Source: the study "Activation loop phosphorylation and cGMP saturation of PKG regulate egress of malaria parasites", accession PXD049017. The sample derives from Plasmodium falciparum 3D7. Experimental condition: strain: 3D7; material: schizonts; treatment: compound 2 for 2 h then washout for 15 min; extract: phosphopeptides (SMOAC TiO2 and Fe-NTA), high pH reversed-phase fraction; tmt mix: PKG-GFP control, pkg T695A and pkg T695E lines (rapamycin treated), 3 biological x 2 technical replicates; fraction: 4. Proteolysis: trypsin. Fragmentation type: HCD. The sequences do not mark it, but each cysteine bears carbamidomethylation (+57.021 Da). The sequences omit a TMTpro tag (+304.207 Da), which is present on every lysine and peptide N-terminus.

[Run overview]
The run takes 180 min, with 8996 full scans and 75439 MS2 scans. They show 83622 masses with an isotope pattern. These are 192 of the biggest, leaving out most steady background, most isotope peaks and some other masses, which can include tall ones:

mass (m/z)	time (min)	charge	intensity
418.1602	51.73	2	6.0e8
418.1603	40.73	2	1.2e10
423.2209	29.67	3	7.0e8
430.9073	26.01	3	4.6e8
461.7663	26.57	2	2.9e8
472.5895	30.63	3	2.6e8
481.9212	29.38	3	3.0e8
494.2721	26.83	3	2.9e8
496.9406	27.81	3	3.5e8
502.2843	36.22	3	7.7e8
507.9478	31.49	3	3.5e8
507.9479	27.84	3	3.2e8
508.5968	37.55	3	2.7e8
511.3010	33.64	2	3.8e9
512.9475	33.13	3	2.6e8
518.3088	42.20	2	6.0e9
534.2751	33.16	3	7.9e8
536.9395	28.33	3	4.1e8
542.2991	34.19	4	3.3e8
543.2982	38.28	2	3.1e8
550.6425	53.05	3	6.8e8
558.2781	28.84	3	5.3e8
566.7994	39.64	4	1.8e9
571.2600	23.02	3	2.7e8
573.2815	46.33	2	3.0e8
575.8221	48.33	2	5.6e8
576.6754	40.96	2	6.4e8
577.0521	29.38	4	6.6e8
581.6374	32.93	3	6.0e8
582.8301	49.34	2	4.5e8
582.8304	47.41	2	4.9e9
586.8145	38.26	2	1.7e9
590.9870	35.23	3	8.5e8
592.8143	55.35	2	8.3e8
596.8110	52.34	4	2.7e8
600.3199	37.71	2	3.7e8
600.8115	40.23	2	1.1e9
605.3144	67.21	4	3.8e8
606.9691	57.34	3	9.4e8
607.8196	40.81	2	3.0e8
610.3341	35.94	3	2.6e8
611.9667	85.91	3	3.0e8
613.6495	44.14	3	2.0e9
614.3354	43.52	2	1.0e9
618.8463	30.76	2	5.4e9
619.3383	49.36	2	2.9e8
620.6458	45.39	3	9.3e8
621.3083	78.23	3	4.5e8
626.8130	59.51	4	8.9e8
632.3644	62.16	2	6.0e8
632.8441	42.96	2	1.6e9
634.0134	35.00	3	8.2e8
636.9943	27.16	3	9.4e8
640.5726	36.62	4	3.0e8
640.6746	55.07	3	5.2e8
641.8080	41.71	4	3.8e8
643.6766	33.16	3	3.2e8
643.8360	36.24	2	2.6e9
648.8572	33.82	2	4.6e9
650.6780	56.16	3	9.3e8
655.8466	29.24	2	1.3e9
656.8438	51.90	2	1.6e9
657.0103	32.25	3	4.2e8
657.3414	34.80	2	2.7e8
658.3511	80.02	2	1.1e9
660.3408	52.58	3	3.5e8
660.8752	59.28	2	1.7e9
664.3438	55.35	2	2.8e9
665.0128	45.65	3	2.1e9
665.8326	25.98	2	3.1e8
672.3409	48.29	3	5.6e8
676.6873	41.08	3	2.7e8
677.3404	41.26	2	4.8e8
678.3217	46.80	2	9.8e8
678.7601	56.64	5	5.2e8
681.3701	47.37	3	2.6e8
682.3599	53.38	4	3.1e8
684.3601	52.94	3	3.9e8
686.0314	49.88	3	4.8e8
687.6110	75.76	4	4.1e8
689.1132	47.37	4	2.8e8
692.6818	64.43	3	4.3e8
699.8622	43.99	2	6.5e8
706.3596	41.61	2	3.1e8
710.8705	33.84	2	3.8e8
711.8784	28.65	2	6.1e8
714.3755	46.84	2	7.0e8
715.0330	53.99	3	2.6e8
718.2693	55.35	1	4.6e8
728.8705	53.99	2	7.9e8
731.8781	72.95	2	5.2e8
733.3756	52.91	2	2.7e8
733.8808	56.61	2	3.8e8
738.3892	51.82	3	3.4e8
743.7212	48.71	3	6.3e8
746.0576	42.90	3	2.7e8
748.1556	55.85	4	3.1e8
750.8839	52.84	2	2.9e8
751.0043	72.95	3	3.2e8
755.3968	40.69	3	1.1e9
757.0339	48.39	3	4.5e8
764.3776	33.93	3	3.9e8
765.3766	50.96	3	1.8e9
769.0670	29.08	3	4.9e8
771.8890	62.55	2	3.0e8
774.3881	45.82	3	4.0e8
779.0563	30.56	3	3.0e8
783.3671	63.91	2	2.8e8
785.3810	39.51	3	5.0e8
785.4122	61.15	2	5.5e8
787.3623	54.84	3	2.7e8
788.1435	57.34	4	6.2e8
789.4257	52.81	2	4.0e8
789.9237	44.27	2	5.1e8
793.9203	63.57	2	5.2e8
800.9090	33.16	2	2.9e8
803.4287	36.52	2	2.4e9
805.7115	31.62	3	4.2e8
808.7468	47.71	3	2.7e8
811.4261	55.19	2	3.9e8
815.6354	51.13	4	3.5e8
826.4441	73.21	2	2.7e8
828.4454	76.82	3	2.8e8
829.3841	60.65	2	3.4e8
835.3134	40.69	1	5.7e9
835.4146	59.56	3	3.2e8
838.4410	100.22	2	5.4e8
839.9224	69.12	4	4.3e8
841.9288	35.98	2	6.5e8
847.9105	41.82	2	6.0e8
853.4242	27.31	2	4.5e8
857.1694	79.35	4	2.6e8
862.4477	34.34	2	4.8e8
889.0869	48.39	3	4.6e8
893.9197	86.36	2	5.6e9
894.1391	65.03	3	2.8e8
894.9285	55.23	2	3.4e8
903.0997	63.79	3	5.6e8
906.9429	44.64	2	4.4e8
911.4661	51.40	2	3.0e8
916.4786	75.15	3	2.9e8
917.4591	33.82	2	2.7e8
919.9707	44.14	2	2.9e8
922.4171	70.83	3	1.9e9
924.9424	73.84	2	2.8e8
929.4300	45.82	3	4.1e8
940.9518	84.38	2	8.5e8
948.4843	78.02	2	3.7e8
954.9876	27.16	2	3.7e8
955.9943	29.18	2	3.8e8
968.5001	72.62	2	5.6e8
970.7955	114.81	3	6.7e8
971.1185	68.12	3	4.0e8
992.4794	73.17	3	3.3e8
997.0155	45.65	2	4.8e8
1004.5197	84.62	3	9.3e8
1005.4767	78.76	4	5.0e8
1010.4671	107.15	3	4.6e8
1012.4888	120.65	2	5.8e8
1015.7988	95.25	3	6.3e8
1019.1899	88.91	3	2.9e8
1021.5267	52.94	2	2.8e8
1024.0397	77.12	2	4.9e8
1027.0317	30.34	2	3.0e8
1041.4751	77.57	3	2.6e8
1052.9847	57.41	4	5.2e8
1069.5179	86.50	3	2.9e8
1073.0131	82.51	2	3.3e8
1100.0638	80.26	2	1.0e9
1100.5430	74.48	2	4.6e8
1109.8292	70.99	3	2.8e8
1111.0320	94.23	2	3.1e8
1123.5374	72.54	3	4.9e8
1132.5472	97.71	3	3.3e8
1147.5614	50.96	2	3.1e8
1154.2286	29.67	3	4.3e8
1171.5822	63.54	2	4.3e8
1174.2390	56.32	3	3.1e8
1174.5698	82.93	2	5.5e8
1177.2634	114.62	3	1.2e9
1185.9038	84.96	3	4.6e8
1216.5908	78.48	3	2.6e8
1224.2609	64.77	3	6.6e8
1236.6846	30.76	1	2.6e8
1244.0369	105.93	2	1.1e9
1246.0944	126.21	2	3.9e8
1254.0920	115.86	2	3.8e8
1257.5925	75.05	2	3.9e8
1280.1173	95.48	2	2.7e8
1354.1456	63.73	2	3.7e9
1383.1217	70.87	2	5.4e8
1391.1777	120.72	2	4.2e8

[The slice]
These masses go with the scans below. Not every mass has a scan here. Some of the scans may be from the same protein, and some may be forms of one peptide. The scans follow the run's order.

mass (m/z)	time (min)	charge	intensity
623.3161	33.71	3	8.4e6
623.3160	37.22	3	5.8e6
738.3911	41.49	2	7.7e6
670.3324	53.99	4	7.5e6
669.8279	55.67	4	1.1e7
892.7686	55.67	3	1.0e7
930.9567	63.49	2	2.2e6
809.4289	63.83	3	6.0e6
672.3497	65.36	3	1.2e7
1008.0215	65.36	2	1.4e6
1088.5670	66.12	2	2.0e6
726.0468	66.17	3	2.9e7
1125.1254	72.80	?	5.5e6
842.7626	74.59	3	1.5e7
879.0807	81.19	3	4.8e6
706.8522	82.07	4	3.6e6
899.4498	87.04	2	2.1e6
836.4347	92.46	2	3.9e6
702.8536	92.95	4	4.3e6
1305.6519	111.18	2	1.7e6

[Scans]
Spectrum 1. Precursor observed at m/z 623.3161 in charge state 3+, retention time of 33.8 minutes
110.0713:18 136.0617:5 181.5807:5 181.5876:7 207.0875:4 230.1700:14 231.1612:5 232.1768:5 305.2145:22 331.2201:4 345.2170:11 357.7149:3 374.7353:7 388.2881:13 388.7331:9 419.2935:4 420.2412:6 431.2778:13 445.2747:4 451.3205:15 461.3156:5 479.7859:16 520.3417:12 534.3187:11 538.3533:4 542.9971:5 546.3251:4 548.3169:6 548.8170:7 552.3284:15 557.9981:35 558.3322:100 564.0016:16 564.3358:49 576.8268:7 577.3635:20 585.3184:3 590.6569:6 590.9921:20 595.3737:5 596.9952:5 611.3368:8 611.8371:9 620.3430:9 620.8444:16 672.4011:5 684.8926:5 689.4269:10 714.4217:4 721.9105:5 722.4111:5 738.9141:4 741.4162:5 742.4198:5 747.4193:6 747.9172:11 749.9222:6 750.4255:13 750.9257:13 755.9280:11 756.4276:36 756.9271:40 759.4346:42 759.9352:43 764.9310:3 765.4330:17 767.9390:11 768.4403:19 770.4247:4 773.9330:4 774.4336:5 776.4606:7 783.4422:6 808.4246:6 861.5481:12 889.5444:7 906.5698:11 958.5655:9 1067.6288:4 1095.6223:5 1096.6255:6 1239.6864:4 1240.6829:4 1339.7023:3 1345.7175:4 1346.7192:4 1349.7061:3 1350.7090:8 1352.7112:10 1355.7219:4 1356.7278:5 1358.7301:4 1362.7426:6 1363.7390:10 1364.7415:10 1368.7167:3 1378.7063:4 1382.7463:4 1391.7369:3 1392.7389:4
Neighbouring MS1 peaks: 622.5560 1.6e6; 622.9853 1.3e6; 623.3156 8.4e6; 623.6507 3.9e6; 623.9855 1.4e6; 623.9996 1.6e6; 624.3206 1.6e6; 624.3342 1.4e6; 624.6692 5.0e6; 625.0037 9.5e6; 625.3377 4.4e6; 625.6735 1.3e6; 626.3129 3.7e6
Proposed peptide: RVESIS[+79.9663]HGS[+79.9663]K (confidence 99%)
Source protein: Uncharacterized protein (PF3D7_0825000, C0H4X7)
Assignments:
* 110.0713 = imm H
* 231.1612 = b1++
* 305.2145 = whole tag
* 345.2170 = b3++
* 357.7149 = y4-H3PO4++
* 388.7331 = b4++
* 445.2747 = b5++
* 451.3205 = y1
* 461.3156 = b1
* 479.7859 = b6-H3PO4++
* 520.3417 = y2-H3PO4
* 548.3169 = b7-H3PO4++
* 548.8170 = b7-H3PO4++ iso1
* 576.8268 = b8-H3PO4++
* 577.3635 = y3-H3PO4
* 590.6569 = parent-H3PO4+++
* 672.4011 = b3-NH3
* 689.4269 = b3
* 714.4217 = y4-H3PO4
* 759.4346 = b4-NH3
* 776.4606 = b4
* 861.5481 = a5
* 889.5444 = b5
* 958.5655 = b6-H3PO4
* 1095.6223 = b7-H3PO4
* 1096.6255 = b7-H3PO4 iso1

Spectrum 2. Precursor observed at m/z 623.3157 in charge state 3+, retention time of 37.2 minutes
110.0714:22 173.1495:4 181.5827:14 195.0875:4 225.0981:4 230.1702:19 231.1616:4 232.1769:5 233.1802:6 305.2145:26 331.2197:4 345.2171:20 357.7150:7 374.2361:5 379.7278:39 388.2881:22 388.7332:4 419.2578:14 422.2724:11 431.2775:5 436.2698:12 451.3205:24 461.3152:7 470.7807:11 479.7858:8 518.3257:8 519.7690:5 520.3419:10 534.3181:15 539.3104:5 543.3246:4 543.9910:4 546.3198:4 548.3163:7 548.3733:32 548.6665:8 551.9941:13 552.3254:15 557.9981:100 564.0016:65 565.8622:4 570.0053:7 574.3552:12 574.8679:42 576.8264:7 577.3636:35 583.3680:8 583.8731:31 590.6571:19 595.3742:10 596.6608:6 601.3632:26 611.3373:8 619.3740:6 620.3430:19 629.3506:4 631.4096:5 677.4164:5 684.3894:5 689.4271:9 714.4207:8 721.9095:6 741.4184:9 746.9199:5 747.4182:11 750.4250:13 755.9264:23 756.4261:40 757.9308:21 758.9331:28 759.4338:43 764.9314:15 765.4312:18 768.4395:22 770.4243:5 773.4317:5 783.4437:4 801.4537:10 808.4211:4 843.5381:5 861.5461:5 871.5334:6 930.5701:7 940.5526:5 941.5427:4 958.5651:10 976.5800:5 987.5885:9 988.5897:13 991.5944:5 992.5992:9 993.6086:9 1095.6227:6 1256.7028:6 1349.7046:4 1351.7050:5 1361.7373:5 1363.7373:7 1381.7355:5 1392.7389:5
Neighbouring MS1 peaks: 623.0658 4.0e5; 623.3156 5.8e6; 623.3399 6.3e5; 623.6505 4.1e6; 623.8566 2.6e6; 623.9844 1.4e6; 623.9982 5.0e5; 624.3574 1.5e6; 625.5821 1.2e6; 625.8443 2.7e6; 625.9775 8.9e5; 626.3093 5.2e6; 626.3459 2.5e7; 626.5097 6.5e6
Same precursor as scan 1, but 3 min later. A modification may sit on another residue here, which would move the fragments between the two sites. Recurring here: scan 1's b1, b1++, b3, b3++ and y1.
Proposed peptide: RVES[+79.9663]ISHGS[+79.9663]K (confidence 98%)
Source protein: Uncharacterized protein (PF3D7_0825000, C0H4X7)
Assignments:
* 110.0714 = imm H
* 231.1616 = b1++
* 305.2145 = whole tag
* 345.2171 = b3++
* 357.7150 = y4-H3PO4++
* 379.7278 = b4-H3PO4++
* 436.2698 = b5-H3PO4++
* 451.3205 = y1
* 461.3152 = b1
* 479.7858 = b6-H3PO4++
* 519.7690 = b6-H2O++
* 520.3419 = y2-H3PO4
* 548.3163 = b7-H3PO4++
* 576.8264 = b8-H3PO4++
* 577.3636 = y3-H3PO4
* 590.6571 = parent-H3PO4+++
* 689.4271 = b3
* 714.4207 = y4-H3PO4
* 801.4537 = y5-H3PO4
* 871.5334 = b5-H3PO4
* 958.5651 = b6-H3PO4
* 1095.6227 = b7-H3PO4

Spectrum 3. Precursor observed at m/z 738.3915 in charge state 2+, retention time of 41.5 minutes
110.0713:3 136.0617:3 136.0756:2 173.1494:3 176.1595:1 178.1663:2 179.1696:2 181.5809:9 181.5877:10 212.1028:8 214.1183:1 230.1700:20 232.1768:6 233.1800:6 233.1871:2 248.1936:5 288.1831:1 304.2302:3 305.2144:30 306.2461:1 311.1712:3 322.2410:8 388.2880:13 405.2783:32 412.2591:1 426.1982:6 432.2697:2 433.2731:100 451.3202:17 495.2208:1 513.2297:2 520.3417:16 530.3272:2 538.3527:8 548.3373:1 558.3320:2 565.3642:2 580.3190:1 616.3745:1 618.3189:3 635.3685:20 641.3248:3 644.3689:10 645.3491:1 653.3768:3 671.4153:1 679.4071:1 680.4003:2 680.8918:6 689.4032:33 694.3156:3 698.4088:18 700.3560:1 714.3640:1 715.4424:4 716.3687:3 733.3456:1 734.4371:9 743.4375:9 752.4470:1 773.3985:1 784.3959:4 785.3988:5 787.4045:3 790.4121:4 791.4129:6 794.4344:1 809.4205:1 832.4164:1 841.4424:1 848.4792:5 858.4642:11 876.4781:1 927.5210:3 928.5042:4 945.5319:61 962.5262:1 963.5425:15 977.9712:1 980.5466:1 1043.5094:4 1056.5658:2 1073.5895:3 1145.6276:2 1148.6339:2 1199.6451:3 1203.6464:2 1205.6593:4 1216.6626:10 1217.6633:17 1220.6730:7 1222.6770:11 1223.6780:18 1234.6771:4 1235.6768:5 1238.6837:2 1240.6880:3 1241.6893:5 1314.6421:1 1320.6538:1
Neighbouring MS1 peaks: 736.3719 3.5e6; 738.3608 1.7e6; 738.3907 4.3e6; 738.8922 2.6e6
Proposed peptide: QPNVDS[+79.9663]K (confidence 99%)
Source protein: Uncharacterized protein (PF3D7_0825000, C0H4X7)
Assignments:
* 212.1028 = int. PN
* 214.1183 = int. NV
* 305.2144 = whole tag
* 311.1712 = int. PNV
* 405.2783 = a1
* 426.1982 = int. PNVD
* 433.2731 = b1
* 451.3202 = y1
* 520.3417 = y2-H3PO4
* 530.3272 = b2
* 616.3745 = a3
* 618.3189 = y2
* 635.3685 = y3-H3PO4
* 644.3689 = b3
* 689.4032 = parent-H3PO4++
* 715.4424 = a4
* 733.3456 = y3
* 734.4371 = y4-H3PO4
* 743.4375 = b4
* 832.4164 = y4
* 841.4424 = b5-NH3
* 848.4792 = y5-H3PO4
* 858.4642 = b5
* 945.5319 = y6-H3PO4
* 1043.5094 = y6

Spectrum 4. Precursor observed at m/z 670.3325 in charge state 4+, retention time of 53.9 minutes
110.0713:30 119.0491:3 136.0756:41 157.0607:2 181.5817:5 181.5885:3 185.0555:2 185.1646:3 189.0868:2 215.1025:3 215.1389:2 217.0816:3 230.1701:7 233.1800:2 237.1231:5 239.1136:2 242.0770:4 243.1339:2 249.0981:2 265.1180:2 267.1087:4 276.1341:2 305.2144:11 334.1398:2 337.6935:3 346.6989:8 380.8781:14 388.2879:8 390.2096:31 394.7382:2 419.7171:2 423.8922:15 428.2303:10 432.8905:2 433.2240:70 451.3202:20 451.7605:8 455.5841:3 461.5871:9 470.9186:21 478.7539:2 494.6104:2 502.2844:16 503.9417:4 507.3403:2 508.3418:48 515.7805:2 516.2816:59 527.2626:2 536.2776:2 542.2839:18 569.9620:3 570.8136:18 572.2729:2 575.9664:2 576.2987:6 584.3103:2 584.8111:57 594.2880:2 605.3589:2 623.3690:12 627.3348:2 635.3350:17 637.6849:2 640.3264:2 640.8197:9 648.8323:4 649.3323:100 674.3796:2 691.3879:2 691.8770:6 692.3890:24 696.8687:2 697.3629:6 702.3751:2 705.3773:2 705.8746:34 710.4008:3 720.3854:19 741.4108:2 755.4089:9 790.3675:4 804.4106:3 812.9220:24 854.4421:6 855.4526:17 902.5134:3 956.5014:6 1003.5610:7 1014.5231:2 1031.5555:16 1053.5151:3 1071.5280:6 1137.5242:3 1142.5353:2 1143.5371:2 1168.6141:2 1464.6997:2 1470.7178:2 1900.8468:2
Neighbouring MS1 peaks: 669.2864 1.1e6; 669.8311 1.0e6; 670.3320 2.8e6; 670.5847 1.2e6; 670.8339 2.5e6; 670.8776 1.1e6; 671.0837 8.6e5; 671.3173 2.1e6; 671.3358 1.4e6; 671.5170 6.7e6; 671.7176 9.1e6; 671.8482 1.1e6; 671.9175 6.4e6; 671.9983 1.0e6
Proposed peptide: RNVNNEHELVDTYS[+79.9663]DGK (confidence 99%)
Source protein: Uncharacterized protein (PF3D7_0825000, C0H4X7)
Assignments:
* 110.0713 = imm H
* 136.0756 = imm Y
* 189.0868 = int. DT-CO
* 215.1025 = int. VD
* 215.1389 = int. EL-CO
* 217.0816 = int. DT
* 237.1231 = int. TY-CO
* 239.1136 = int. EH-CO
* 243.1339 = int. EL
* 249.0981 = int. EH-H2O
* 265.1180 = int. TY
* 267.1087 = int. EH
* 305.2144 = whole tag
* 346.6989 = y4-H3PO4++
* 390.2096 = b7+++
* 394.7382 = b4++
* 428.2303 = y5-H3PO4++
* 433.2240 = b8+++
* 451.3202 = y1
* 451.7605 = b5++
* 470.9186 = b9+++
* 478.7539 = y6-H3PO4++
* 503.9417 = b10+++
* 508.3418 = y2
* 516.2816 = b6++
* 542.2839 = b11+++
* 575.9664 = b12+++
* 576.2987 = b7-NH3++
* 584.8111 = b7++
* 605.3589 = y3-H2O
* 623.3690 = y3
* 640.3264 = b8-H2O++
* 640.8197 = b8-NH3++
* 649.3323 = b8++
* 692.3890 = y4-H3PO4
* 696.8687 = b9-H2O++
* 697.3629 = b9-NH3++
* 705.8746 = b9++
* 755.4089 = b10++
* 790.3675 = y4
* 804.4106 = b11-NH3++
* 812.9220 = b11++
* 854.4421 = b12-H2O++
* 855.4526 = y5-H3PO4
* 902.5134 = b5
* 956.5014 = y6-H3PO4
* 1003.5610 = a6
* 1014.5231 = b6-NH3
* 1031.5555 = b6
* 1071.5280 = y7-H3PO4
* 1168.6141 = b7

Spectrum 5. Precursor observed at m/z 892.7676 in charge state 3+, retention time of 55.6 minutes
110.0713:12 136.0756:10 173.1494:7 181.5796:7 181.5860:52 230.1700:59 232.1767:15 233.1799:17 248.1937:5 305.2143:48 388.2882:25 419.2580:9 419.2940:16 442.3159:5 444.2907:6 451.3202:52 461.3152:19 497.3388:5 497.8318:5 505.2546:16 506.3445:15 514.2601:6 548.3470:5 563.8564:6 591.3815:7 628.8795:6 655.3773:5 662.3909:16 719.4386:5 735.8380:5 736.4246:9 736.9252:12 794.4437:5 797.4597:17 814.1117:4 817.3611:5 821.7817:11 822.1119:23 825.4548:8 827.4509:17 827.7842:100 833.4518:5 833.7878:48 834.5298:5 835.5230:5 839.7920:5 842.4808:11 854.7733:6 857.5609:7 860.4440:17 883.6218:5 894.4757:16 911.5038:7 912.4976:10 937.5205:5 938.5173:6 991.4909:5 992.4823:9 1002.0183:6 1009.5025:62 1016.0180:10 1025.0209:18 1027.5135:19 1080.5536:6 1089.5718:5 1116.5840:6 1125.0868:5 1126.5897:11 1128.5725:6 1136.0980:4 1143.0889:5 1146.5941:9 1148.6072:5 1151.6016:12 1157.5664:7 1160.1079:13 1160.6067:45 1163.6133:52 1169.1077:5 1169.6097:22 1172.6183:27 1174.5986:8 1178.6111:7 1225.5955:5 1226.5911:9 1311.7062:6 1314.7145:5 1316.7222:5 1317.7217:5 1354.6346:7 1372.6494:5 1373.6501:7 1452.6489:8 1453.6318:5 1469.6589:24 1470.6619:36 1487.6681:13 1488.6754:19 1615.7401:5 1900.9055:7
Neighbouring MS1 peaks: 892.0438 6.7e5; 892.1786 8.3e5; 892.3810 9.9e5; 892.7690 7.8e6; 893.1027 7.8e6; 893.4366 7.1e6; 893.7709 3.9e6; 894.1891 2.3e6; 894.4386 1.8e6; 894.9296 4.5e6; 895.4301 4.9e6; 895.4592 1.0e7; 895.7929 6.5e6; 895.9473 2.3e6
Proposed peptide: RSNYS[+79.9663]DFS[+79.9663]EDQKK (confidence 99%)
Source protein: Uncharacterized protein (PF3D7_0825000, C0H4X7)
Assignments:
* 136.0756 = imm Y
* 305.2143 = whole tag
* 442.3159 = y2++
* 451.3202 = y1
* 461.3152 = b1
* 497.8318 = y3-NH3++
* 505.2546 = b6-H3PO4++
* 506.3445 = y3++
* 548.3470 = b2
* 563.8564 = y4++
* 662.3909 = b3
* 736.4246 = y7-H3PO4++
* 736.9252 = y7-H3PO4++ iso1
* 797.4597 = a4
* 825.4548 = b4
* 883.6218 = y2
* 894.4757 = b5-H3PO4
* 1009.5025 = b6-H3PO4

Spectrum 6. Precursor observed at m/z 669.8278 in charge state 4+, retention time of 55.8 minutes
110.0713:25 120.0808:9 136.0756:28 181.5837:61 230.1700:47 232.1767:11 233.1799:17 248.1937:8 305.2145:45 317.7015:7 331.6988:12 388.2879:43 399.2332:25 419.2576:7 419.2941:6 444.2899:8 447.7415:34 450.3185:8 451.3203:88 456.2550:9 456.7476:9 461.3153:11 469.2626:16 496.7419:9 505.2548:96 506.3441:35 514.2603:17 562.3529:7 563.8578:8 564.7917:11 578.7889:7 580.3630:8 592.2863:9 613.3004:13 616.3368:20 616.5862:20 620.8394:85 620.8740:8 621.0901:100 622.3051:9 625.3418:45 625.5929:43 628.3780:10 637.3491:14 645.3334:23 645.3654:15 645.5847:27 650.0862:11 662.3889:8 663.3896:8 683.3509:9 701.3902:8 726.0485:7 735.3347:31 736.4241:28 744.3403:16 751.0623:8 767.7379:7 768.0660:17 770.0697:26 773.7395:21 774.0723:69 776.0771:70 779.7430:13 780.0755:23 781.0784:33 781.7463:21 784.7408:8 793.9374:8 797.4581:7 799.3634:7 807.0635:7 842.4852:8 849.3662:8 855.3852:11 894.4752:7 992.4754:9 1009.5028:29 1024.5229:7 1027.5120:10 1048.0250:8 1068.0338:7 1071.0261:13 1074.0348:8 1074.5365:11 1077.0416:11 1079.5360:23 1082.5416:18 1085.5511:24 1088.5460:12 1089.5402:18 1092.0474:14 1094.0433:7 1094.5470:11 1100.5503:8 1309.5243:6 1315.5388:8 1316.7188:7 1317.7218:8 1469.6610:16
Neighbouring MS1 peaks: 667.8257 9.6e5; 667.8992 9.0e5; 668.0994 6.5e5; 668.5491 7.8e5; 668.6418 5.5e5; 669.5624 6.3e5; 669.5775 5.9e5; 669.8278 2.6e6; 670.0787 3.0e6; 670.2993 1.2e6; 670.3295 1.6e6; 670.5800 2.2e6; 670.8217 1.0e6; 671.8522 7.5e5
Same neutral mass as scan 5, in a different charge state and at about the same time. Shared peaks include scan 5's b1, b3, y1, y3++ and y4++.
Proposed peptide: RSNYS[+79.9663]DFS[+79.9663]EDQKK (confidence 99%)
Source protein: Uncharacterized protein (PF3D7_0825000, C0H4X7)
Assignments:
* 120.0808 = imm F
* 136.0756 = imm Y
* 305.2145 = whole tag
* 331.6988 = b3++
* 419.2576 = y5+++
* 447.7415 = b5-H3PO4++
* 451.3203 = y1
* 461.3153 = b1
* 505.2548 = b6-H3PO4++
* 506.3441 = y3++
* 563.8578 = y4++
* 578.7889 = b7-H3PO4++
* 628.3780 = y5++
* 645.3334 = parent-H3PO4++++
* 645.3654 = b3-NH3
* 645.5847 = parent-H3PO4++++ iso1
* 662.3889 = b3
* 736.4241 = y7-H3PO4++
* 793.9374 = y8-H3PO4++
* 894.4752 = b5-H3PO4
* 1009.5028 = b6-H3PO4

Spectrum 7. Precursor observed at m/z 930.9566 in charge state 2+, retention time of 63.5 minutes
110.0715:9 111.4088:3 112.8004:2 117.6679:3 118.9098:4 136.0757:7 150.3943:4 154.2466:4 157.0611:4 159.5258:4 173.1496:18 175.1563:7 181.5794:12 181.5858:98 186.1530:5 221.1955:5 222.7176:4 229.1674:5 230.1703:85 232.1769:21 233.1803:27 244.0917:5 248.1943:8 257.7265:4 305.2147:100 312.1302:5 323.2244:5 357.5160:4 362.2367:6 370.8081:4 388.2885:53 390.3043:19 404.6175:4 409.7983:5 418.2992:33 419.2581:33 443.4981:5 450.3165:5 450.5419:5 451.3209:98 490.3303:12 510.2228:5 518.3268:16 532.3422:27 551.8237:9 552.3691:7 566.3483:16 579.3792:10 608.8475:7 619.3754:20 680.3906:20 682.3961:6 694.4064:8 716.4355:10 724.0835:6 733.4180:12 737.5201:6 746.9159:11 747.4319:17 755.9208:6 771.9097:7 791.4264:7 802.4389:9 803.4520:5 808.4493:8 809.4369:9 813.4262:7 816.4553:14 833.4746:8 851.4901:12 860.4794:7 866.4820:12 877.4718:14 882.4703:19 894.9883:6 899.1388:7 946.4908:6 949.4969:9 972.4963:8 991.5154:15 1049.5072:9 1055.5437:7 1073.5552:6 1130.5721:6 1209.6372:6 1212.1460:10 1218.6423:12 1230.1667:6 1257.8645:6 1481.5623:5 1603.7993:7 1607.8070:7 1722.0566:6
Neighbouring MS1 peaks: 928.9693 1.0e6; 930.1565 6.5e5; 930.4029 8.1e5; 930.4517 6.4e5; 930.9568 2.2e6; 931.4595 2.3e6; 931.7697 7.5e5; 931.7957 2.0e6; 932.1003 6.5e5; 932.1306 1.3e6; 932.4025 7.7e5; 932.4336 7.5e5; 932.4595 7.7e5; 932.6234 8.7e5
Proposed peptide: NVTNS[+79.9663]MDYTK (confidence 85%); alternatively NVTNSMDY[+79.9663]TK (confidence 10%)
The doubt is over which residue is modified.
Source protein: Uncharacterized protein (PF3D7_0825000, C0H4X7)
Assignments for the first candidate:
* 136.0757 = imm Y
* 305.2147 = whole tag
* 419.2581 = b1
* 451.3209 = y1
* 490.3303 = a2
* 518.3268 = b2
* 552.3691 = y2
* 619.3754 = b3
* 733.4180 = b4
* 802.4389 = b5-H3PO4
* 813.4262 = y4-NH3

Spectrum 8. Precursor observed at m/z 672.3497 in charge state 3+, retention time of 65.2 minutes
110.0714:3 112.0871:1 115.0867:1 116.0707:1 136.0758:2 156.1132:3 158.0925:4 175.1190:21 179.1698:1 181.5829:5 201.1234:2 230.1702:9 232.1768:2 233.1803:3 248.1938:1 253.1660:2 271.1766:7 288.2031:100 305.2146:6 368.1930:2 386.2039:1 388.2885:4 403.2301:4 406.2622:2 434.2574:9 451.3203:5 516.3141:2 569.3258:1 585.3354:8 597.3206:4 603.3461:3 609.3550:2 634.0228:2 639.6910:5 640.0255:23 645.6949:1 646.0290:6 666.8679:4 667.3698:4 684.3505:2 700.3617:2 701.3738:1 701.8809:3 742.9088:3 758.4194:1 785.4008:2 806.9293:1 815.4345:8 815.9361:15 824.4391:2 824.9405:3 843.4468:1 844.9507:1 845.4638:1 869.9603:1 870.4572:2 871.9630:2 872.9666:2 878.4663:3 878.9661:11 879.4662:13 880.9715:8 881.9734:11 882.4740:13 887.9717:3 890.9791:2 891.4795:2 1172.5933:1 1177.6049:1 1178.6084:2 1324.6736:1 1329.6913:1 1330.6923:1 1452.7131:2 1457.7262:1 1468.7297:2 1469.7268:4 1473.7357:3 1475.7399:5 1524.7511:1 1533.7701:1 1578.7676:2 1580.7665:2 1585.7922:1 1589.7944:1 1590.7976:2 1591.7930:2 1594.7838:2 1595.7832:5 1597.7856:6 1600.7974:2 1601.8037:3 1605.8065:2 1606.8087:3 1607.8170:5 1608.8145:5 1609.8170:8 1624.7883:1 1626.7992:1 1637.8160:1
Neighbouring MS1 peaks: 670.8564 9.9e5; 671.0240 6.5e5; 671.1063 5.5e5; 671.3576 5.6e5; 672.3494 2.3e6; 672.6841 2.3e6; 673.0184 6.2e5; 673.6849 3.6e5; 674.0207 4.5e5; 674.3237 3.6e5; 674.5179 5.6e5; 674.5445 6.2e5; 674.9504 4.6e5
Proposed peptide: EYSTKDS[+79.9663]IDLR (confidence 99%)
Source protein: Uncharacterized protein (PF3D7_0825000, C0H4X7)
Assignments:
* 112.0871 = imm R-NH3
* 136.0758 = imm Y
* 158.0925 = y1-NH3
* 175.1190 = y1
* 271.1766 = y2-NH3
* 288.2031 = y2
* 305.2146 = whole tag
* 386.2039 = y3-NH3
* 403.2301 = y3
* 406.2622 = a1
* 434.2574 = b1
* 516.3141 = y4
* 569.3258 = a2
* 585.3354 = y5-H3PO4
* 597.3206 = b2
* 609.3550 = b5++
* 639.6910 = parent-H3PO4+++
* 666.8679 = b6++
* 667.3698 = b6++ iso1
* 684.3505 = b3
* 700.3617 = y6-H3PO4
* 701.3738 = b7-H3PO4++
* 785.4008 = b4
* 815.4345 = b9-H3PO4++
* 815.9361 = b9-H3PO4++ iso1
* 1595.7832 = b8-NH3

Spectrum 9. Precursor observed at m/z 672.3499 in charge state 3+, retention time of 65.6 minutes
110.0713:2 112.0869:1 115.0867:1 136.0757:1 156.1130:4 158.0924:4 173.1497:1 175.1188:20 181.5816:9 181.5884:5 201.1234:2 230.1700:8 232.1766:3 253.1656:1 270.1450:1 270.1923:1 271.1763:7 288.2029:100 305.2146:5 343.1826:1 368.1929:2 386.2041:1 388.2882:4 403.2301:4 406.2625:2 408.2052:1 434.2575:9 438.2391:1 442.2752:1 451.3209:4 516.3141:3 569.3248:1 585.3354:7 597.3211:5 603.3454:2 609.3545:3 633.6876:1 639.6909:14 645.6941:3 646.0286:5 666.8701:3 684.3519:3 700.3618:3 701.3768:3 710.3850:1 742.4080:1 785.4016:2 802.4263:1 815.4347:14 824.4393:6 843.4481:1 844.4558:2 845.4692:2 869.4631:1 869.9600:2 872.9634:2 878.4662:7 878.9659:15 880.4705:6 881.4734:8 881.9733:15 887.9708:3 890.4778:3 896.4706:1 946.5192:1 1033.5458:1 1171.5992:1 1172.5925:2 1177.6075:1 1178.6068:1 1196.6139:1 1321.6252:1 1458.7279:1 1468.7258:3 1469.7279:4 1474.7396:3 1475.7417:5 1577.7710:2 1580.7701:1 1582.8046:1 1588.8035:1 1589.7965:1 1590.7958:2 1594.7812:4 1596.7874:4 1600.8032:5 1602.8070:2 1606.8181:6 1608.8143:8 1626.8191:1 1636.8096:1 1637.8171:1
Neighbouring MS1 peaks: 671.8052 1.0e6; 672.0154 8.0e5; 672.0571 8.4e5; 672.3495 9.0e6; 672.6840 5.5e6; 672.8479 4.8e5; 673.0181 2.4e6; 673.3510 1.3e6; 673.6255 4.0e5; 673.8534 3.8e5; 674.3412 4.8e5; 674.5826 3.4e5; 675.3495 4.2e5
Same precursor as scan 8 and at about the same time. The peaks in common include that scan's b3, b4, b5++, b6++, y1, y2, y3 and y4.
Proposed peptide: EYSTKDS[+79.9663]IDLR (confidence 99%)
Source protein: Uncharacterized protein (PF3D7_0825000, C0H4X7)
Assignments:
* 112.0869 = imm R-NH3
* 136.0757 = imm Y
* 158.0924 = y1-NH3
* 175.1188 = y1
* 270.1923 = y2-H2O
* 271.1763 = y2-NH3
* 288.2029 = y2
* 305.2146 = whole tag
* 386.2041 = y3-NH3
* 403.2301 = y3
* 406.2625 = a1
* 434.2575 = b1
* 516.3141 = y4
* 569.3248 = a2
* 585.3354 = y5-H3PO4
* 597.3211 = b2
* 609.3545 = b5++
* 639.6909 = parent-H3PO4+++
* 666.8701 = b6++
* 684.3519 = b3
* 700.3618 = y6-H3PO4
* 701.3768 = b7-H3PO4++
* 742.4080 = y10-H3PO4++
* 785.4016 = b4
* 815.4347 = b9-H3PO4++

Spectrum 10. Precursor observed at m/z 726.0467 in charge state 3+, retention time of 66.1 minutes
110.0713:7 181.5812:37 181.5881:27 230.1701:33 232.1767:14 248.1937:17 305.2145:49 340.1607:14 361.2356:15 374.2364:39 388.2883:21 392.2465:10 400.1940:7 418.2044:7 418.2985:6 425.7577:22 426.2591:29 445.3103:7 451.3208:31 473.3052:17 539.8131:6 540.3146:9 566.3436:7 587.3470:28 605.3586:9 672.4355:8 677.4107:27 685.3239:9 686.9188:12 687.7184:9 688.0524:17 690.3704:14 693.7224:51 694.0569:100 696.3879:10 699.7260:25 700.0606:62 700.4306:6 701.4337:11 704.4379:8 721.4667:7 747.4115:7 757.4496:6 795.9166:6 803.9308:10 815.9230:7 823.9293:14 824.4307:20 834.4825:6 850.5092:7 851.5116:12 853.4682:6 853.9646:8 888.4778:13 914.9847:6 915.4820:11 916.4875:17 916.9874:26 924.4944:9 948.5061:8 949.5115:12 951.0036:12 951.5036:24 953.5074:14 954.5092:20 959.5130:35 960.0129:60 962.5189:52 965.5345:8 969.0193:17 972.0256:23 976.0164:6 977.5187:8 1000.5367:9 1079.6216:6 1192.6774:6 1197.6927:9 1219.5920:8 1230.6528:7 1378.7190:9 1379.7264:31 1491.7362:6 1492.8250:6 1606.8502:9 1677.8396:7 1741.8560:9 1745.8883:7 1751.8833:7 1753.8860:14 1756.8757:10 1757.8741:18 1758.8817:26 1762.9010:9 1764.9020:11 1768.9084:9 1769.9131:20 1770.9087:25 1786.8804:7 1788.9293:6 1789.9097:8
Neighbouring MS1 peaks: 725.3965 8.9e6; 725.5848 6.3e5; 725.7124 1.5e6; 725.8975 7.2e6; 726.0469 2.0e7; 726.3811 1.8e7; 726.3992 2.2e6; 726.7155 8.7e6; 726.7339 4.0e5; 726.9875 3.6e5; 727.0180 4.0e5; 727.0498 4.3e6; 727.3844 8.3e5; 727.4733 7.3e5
Proposed peptide: S[+79.9663]VNIGNEIDENRK (confidence 90%)
Source protein: Uncharacterized protein (PF3D7_0825000, C0H4X7)
Assignments:
* 305.2145 = whole tag
* 361.2356 = y3++
* 425.7577 = y4++
* 451.3208 = y1
* 473.3052 = b2-H3PO4
* 539.8131 = y6++
* 587.3470 = b3-H3PO4
* 685.3239 = b3
* 700.4306 = b4-H3PO4
* 704.4379 = y3-NH3
* 721.4667 = y3
* 757.4496 = b5-H3PO4
* 850.5092 = y4
* 948.5061 = y5-NH3
* 965.5345 = y5
* 1000.5367 = b7-H3PO4
* 1378.7190 = y9

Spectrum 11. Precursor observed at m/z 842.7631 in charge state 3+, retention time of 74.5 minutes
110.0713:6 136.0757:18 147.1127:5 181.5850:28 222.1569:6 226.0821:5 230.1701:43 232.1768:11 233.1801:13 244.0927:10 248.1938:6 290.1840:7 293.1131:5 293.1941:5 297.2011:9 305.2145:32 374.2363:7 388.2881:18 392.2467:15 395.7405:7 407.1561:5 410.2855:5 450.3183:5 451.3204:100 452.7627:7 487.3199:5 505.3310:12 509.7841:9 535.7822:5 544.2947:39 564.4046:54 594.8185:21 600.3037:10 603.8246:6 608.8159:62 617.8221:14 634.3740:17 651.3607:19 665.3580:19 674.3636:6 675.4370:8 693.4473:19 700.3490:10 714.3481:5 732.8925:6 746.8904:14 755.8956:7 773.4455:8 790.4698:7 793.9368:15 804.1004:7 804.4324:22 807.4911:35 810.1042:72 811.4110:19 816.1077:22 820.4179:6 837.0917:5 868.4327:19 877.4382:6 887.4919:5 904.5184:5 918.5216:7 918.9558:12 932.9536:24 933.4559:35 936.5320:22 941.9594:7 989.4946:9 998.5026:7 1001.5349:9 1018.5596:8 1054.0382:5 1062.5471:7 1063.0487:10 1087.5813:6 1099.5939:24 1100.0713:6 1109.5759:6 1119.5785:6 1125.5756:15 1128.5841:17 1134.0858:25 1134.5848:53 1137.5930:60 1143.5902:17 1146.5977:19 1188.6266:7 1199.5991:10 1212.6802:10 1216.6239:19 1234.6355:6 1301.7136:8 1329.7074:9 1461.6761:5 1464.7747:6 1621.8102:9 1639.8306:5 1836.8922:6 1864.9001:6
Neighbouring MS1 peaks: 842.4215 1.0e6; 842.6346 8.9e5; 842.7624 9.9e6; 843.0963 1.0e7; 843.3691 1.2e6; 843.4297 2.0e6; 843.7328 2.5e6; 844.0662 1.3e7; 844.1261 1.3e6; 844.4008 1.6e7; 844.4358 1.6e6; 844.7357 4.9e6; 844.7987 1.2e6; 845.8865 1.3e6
Proposed peptide: SLERNNS[+79.9663]EIYENELK (confidence 99%)
Source protein: Uncharacterized protein (PF3D7_0825000, C0H4X7)
Assignments:
* 136.0757 = imm Y
* 226.0821 = int. EN-H2O
* 244.0927 = int. EN
* 293.1131 = int. YE
* 305.2145 = whole tag
* 392.2467 = b1
* 395.7405 = b4++
* 407.1561 = int. YEN
* 451.3204 = y1
* 452.7627 = b5++
* 487.3199 = b2-H2O
* 505.3310 = b2
* 509.7841 = b6++
* 544.2947 = b7-H3PO4++
* 564.4046 = y2
* 608.8159 = b8-H3PO4++
* 634.3740 = b3
* 665.3580 = b9-H3PO4++
* 675.4370 = y3-H2O
* 693.4473 = y3
* 714.3481 = b9++
* 746.8904 = b10-H3PO4++
* 773.4455 = b4-NH3
* 790.4698 = b4
* 807.4911 = y4
* 810.1042 = parent-H3PO4+++
* 811.4110 = b11-H3PO4++
* 837.0917 = parent-NH3+++
* 868.4327 = b12-H3PO4++
* 887.4919 = b5-NH3
* 904.5184 = b5
* 918.5216 = y5-H2O
* 932.9536 = b13-H3PO4++
* 933.4559 = b13-H3PO4++ iso1
* 936.5320 = y5
* 989.4946 = b14-H3PO4++
* 1001.5349 = b6-NH3
* 1018.5596 = b6
* 1087.5813 = b7-H3PO4
* 1099.5939 = y6
* 1212.6802 = y7
* 1216.6239 = b8-H3PO4
* 1329.7074 = b9-H3PO4
* 1621.8102 = b11-H3PO4
* 1864.9001 = b13-H3PO4

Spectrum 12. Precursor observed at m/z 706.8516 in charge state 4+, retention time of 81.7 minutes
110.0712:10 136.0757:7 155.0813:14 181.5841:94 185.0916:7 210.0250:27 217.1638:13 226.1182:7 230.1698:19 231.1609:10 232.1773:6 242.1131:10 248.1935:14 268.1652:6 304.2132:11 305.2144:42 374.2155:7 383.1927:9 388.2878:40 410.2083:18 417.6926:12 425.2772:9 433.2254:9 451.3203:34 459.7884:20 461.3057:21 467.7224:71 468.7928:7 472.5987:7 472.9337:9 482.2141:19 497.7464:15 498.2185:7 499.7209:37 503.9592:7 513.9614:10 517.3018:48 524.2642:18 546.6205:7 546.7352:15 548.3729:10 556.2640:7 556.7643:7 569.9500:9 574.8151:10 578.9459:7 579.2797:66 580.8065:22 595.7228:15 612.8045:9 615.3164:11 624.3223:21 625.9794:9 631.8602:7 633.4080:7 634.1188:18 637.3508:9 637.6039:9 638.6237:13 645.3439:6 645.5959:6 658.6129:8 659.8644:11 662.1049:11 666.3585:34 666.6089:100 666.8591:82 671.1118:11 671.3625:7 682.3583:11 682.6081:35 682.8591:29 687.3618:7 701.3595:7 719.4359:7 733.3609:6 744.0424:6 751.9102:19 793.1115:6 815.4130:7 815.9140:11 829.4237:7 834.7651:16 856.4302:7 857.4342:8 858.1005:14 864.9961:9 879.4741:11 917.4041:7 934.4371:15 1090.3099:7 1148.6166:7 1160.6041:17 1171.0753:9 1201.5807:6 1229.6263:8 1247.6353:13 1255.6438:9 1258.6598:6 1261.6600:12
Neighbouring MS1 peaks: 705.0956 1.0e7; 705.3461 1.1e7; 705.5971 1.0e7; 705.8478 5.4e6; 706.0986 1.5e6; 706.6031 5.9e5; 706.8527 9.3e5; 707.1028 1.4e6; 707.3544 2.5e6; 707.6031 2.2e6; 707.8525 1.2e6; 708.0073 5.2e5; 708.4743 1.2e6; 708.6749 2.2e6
Proposed peptide: RM[+15.9949]CDDLLSPGIDDS[+79.9663]IERK (confidence 99%)
Source protein: Uncharacterized protein (PF3D7_0825000, C0H4X7)
Assignments:
* 231.1609 = b1++
* 304.2132 = y2++
* 305.2144 = whole tag
* 425.2772 = y4++
* 451.3203 = y1
* 459.7884 = y5-H3PO4++
* 499.7209 = b5++
* 517.3018 = y6-H3PO4++
* 556.2640 = b6++
* 556.7643 = b6++ iso1
* 574.8151 = y7-H3PO4++
* 612.8045 = b7++
* 659.8644 = y9-H3PO4++
* 682.3583 = parent-H3PO4++++
* 719.4359 = y3-NH3
* 733.3609 = b10++
* 751.9102 = y11-H3PO4++
* 857.4342 = y12++
* 864.9961 = y13-H3PO4++
* 934.4371 = b5-CH4SO
* 1148.6166 = y7-H3PO4
* 1160.6041 = b7-CH4SO
* 1247.6353 = b8-CH4SO

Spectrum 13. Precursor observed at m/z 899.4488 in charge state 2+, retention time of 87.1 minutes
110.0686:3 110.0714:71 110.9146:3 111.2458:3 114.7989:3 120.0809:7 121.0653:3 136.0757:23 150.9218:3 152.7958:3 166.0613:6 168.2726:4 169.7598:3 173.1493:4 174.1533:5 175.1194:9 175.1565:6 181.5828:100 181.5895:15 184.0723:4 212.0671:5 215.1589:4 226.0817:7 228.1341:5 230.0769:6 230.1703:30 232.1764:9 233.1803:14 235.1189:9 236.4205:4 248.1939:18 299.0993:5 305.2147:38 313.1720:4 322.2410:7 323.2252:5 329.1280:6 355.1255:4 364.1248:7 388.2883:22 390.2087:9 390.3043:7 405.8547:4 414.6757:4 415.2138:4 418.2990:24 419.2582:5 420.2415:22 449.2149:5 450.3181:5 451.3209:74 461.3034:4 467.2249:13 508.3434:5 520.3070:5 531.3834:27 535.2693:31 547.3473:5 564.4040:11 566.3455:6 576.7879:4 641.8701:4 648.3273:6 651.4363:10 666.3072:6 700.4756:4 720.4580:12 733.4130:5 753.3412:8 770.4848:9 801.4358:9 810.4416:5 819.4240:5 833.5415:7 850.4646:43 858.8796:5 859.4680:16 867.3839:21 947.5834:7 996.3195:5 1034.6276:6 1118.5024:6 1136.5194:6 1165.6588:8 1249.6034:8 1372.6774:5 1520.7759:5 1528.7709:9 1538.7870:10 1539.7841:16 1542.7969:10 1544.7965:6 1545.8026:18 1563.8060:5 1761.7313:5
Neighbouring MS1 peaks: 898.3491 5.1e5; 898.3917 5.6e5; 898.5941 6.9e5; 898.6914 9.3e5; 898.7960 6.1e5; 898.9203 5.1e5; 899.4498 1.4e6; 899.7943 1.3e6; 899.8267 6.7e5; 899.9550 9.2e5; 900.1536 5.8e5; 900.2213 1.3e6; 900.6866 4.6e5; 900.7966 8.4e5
Proposed peptide: DDMSNLS[+79.9663]SIK (confidence 98%)
Source protein: Uncharacterized protein (PF3D7_0825000, C0H4X7)
Assignments:
* 305.2147 = whole tag
* 420.2415 = b1
* 451.3209 = y1
* 535.2693 = b2
* 564.4040 = y2
* 651.4363 = y3
* 666.3072 = b3
* 720.4580 = y4-H3PO4
* 753.3412 = b4
* 833.5415 = y5-H3PO4
* 850.4646 = parent-H3PO4++
* 867.3839 = b5
* 947.5834 = y6-H3PO4
* 1136.5194 = b8-H3PO4
* 1165.6588 = y8-H3PO4
* 1249.6034 = b9-H3PO4

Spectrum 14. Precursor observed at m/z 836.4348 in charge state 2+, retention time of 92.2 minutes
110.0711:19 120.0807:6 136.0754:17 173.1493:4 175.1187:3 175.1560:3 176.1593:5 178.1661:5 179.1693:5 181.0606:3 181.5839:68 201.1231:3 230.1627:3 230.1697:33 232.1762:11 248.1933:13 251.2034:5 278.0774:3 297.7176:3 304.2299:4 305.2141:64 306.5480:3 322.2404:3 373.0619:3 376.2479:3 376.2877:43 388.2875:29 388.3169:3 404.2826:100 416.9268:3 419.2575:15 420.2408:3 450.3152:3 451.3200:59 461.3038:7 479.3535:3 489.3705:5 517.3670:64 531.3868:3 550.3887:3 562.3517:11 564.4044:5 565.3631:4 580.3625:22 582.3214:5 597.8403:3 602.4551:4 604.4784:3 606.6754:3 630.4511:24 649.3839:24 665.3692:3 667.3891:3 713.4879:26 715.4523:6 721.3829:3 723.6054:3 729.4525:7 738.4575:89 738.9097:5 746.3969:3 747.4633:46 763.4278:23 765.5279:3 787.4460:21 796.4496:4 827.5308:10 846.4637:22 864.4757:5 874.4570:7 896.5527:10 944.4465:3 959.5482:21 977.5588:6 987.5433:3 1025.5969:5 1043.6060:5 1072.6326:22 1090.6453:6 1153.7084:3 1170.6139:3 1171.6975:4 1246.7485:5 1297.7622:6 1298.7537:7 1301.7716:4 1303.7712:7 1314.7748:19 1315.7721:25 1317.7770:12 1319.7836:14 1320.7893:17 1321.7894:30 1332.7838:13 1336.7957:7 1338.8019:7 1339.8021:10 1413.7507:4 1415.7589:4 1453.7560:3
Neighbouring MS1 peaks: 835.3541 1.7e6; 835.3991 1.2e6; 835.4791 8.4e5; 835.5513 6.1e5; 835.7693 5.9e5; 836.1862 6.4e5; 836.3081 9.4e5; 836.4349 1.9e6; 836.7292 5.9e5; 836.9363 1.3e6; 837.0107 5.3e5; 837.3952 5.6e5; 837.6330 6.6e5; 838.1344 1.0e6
Proposed peptide: VILT[+79.9663]NS[+79.9663]EK (confidence 99%)
Source protein: Uncharacterized protein (PF3D7_0825000, C0H4X7)
Assignments:
* 305.2141 = whole tag
* 376.2877 = a1
* 404.2826 = b1
* 451.3200 = y1
* 489.3705 = a2
* 517.3670 = b2
* 562.3517 = y2-H2O
* 580.3625 = y2
* 602.4551 = a3
* 630.4511 = b3
* 649.3839 = y3-H3PO4
* 713.4879 = b4-H3PO4
* 763.4278 = y4-H3PO4
* 787.4460 = parent-H3PO4++
* 827.5308 = b5-H3PO4
* 944.4465 = y5-H3PO4
* 1170.6139 = y7-H3PO4

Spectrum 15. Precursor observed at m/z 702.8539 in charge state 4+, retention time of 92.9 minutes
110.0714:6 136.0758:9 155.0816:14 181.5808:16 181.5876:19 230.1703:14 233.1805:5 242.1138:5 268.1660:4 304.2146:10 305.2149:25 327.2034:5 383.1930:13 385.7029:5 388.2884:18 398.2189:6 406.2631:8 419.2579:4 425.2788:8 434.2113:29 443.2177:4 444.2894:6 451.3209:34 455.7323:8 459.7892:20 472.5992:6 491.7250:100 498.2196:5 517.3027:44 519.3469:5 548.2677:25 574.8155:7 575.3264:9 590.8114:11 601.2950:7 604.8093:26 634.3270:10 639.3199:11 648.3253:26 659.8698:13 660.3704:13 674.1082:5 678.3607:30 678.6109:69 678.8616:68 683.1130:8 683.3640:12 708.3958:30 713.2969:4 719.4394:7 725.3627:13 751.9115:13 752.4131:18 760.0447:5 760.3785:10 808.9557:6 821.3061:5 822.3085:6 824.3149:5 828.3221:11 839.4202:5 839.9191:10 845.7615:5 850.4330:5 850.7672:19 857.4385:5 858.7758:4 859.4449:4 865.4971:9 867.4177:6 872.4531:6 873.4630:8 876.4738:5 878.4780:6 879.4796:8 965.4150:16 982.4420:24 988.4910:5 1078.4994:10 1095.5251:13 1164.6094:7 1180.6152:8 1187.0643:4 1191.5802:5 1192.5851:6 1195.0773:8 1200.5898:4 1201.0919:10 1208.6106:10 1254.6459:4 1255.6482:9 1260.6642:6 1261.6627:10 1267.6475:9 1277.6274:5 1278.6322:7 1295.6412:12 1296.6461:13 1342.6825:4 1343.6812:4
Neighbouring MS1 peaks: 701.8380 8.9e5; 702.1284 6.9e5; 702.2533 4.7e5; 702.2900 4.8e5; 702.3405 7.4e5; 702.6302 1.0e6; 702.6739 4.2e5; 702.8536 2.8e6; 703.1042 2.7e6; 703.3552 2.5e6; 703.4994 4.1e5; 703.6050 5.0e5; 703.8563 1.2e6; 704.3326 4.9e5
Relative to scan 12, the neutral mass is about 15.99 Da lighter. Shared peaks include scan 12's y1, y2++, y4++ and y12++. Moved by the same mass, divided by the ion's charge: that scan's b5++ to 491.7250, b6++ to 548.2677, b7++ to 604.8093, b10++ to 725.3627.
Proposed peptide: RMCDDLLSPGIDDS[+79.9663]IERK (confidence 99%)
Source protein: Uncharacterized protein (PF3D7_0825000, C0H4X7)
Assignments:
* 155.0816 = int. PG
* 242.1138 = int. SPG
* 268.1660 = int. PGI
* 304.2146 = y2++
* 305.2149 = whole tag
* 383.1930 = int. PGID
* 425.2788 = y4++
* 434.2113 = b4++
* 451.3209 = y1
* 459.7892 = y5-H3PO4++
* 491.7250 = b5++
* 498.2196 = int. PGIDD
* 517.3027 = y6-H3PO4++
* 548.2677 = b6++
* 574.8155 = y7-H3PO4++
* 575.3264 = b2-NH3
* 604.8093 = b7++
* 639.3199 = b8-H2O++
* 648.3253 = b8++
* 659.8698 = y9-H3PO4++
* 660.3704 = y9-H3PO4++ iso1
* 678.3607 = parent-H3PO4++++
* 678.6109 = parent-H3PO4++++ iso1
* 678.8616 = parent-H3PO4++++ iso2
* 708.3958 = y10-H3PO4++
* 719.4394 = y3-NH3
* 725.3627 = b10++
* 751.9115 = y11-H3PO4++
* 752.4131 = y11-H3PO4++ iso1
* 839.4202 = b12++
* 839.9191 = b12++ iso1
* 857.4385 = y12++
* 867.4177 = b4
* 965.4150 = b5-NH3
* 982.4420 = b5
* 1078.4994 = b6-NH3
* 1095.5251 = b6
* 1180.6152 = a7
* 1191.5802 = b7-NH3
* 1192.5851 = b7-NH3 iso1
* 1208.6106 = b7
* 1267.6475 = a8
* 1277.6274 = b8-H2O
* 1278.6322 = b8-H2O iso1
* 1295.6412 = b8
* 1296.6461 = b8 iso1

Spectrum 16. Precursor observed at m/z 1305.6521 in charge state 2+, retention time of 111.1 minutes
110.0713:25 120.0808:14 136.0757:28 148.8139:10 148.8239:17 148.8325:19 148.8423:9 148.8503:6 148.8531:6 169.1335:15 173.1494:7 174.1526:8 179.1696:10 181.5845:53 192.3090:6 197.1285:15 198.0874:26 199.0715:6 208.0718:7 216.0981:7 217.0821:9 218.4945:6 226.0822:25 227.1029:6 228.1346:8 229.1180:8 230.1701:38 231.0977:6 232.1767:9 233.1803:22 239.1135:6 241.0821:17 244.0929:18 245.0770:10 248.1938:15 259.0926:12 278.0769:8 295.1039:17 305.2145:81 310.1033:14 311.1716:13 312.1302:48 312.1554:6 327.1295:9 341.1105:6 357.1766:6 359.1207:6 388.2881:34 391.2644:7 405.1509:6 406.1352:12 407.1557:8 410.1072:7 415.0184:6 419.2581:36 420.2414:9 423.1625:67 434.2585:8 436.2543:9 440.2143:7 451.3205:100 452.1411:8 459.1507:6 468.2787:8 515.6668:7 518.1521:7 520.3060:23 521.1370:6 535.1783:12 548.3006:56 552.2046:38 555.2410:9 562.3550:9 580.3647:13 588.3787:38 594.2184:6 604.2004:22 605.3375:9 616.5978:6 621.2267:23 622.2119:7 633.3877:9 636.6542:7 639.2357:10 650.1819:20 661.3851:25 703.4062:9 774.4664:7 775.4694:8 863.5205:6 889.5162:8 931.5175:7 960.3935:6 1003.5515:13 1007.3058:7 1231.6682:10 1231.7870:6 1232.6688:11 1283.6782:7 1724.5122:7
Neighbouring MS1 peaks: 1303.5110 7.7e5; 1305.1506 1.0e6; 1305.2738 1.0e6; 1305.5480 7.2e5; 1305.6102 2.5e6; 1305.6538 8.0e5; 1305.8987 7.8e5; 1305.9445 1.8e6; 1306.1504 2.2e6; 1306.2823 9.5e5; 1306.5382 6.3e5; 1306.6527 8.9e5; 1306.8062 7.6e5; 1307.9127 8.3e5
Proposed peptide: NEILNNLDINS[+79.9663]YNEEK (confidence 80%); alternatively NEILNNLDINSY[+79.9663]NEEK (confidence 10%)
The doubt is over which residue is modified.
Source protein: Uncharacterized protein (PF3D7_0825000, C0H4X7)
Assignments for the first candidate:
* 136.0757 = imm Y
* 305.2145 = whole tag
* 391.2644 = a1
* 407.1557 = int. YNE
* 419.2581 = b1
* 451.3205 = y1
* 520.3060 = a2
* 548.3006 = b2
* 562.3550 = y2-H2O
* 580.3647 = y2
* 633.3877 = a3
* 661.3851 = b3
* 774.4664 = b4

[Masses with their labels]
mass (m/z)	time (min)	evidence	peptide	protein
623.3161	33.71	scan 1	RVESIS[+79.9663]HGS[+79.9663]K	Uncharacterized protein (C0H4X7)
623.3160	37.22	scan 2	RVES[+79.9663]ISHGS[+79.9663]K	Uncharacterized protein (C0H4X7)
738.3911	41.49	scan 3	QPNVDS[+79.9663]K	Uncharacterized protein (C0H4X7)
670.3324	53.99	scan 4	RNVNNEHELVDTYS[+79.9663]DGK	Uncharacterized protein (C0H4X7)
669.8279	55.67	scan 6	RSNYS[+79.9663]DFS[+79.9663]EDQKK	Uncharacterized protein (C0H4X7)
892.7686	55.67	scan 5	RSNYS[+79.9663]DFS[+79.9663]EDQKK	Uncharacterized protein (C0H4X7)
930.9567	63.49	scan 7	NVTNS[+79.9663]MDYTK (site uncertain)	Uncharacterized protein (C0H4X7)
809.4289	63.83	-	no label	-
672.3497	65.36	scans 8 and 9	EYSTKDS[+79.9663]IDLR	Uncharacterized protein (C0H4X7)
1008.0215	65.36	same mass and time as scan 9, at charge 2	EYSTKDS[+79.9663]IDLR	Uncharacterized protein (C0H4X7)
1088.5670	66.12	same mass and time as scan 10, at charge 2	S[+79.9663]VNIGNEIDENRK	Uncharacterized protein (C0H4X7)
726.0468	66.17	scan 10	S[+79.9663]VNIGNEIDENRK	Uncharacterized protein (C0H4X7)
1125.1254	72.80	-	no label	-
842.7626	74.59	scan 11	SLERNNS[+79.9663]EIYENELK	Uncharacterized protein (C0H4X7)
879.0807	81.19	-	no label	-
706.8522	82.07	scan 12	RM[+15.9949]CDDLLSPGIDDS[+79.9663]IERK	Uncharacterized protein (C0H4X7)
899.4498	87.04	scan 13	DDMSNLS[+79.9663]SIK	Uncharacterized protein (C0H4X7)
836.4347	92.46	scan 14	VILT[+79.9663]NS[+79.9663]EK	Uncharacterized protein (C0H4X7)
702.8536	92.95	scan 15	RMCDDLLSPGIDDS[+79.9663]IERK	Uncharacterized protein (C0H4X7)
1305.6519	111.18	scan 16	NEILNNLDINS[+79.9663]YNEEK (site uncertain)	Uncharacterized protein (C0H4X7)

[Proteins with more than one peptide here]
- Scans 1, 2, 3, 4, 5, 6, 7, 8, 9, 10, 11, 12, 13, 14, 15 and 16: 12 peptides of Uncharacterized protein (PF3D7_0825000, C0H4X7). These scans cover residues 91-100, 244-264, 331-346, 366-372, 442-456, 620-629, 848-860, 943-960, 972-988, 1251-1263 and 1274-1281 of its 1664 residues.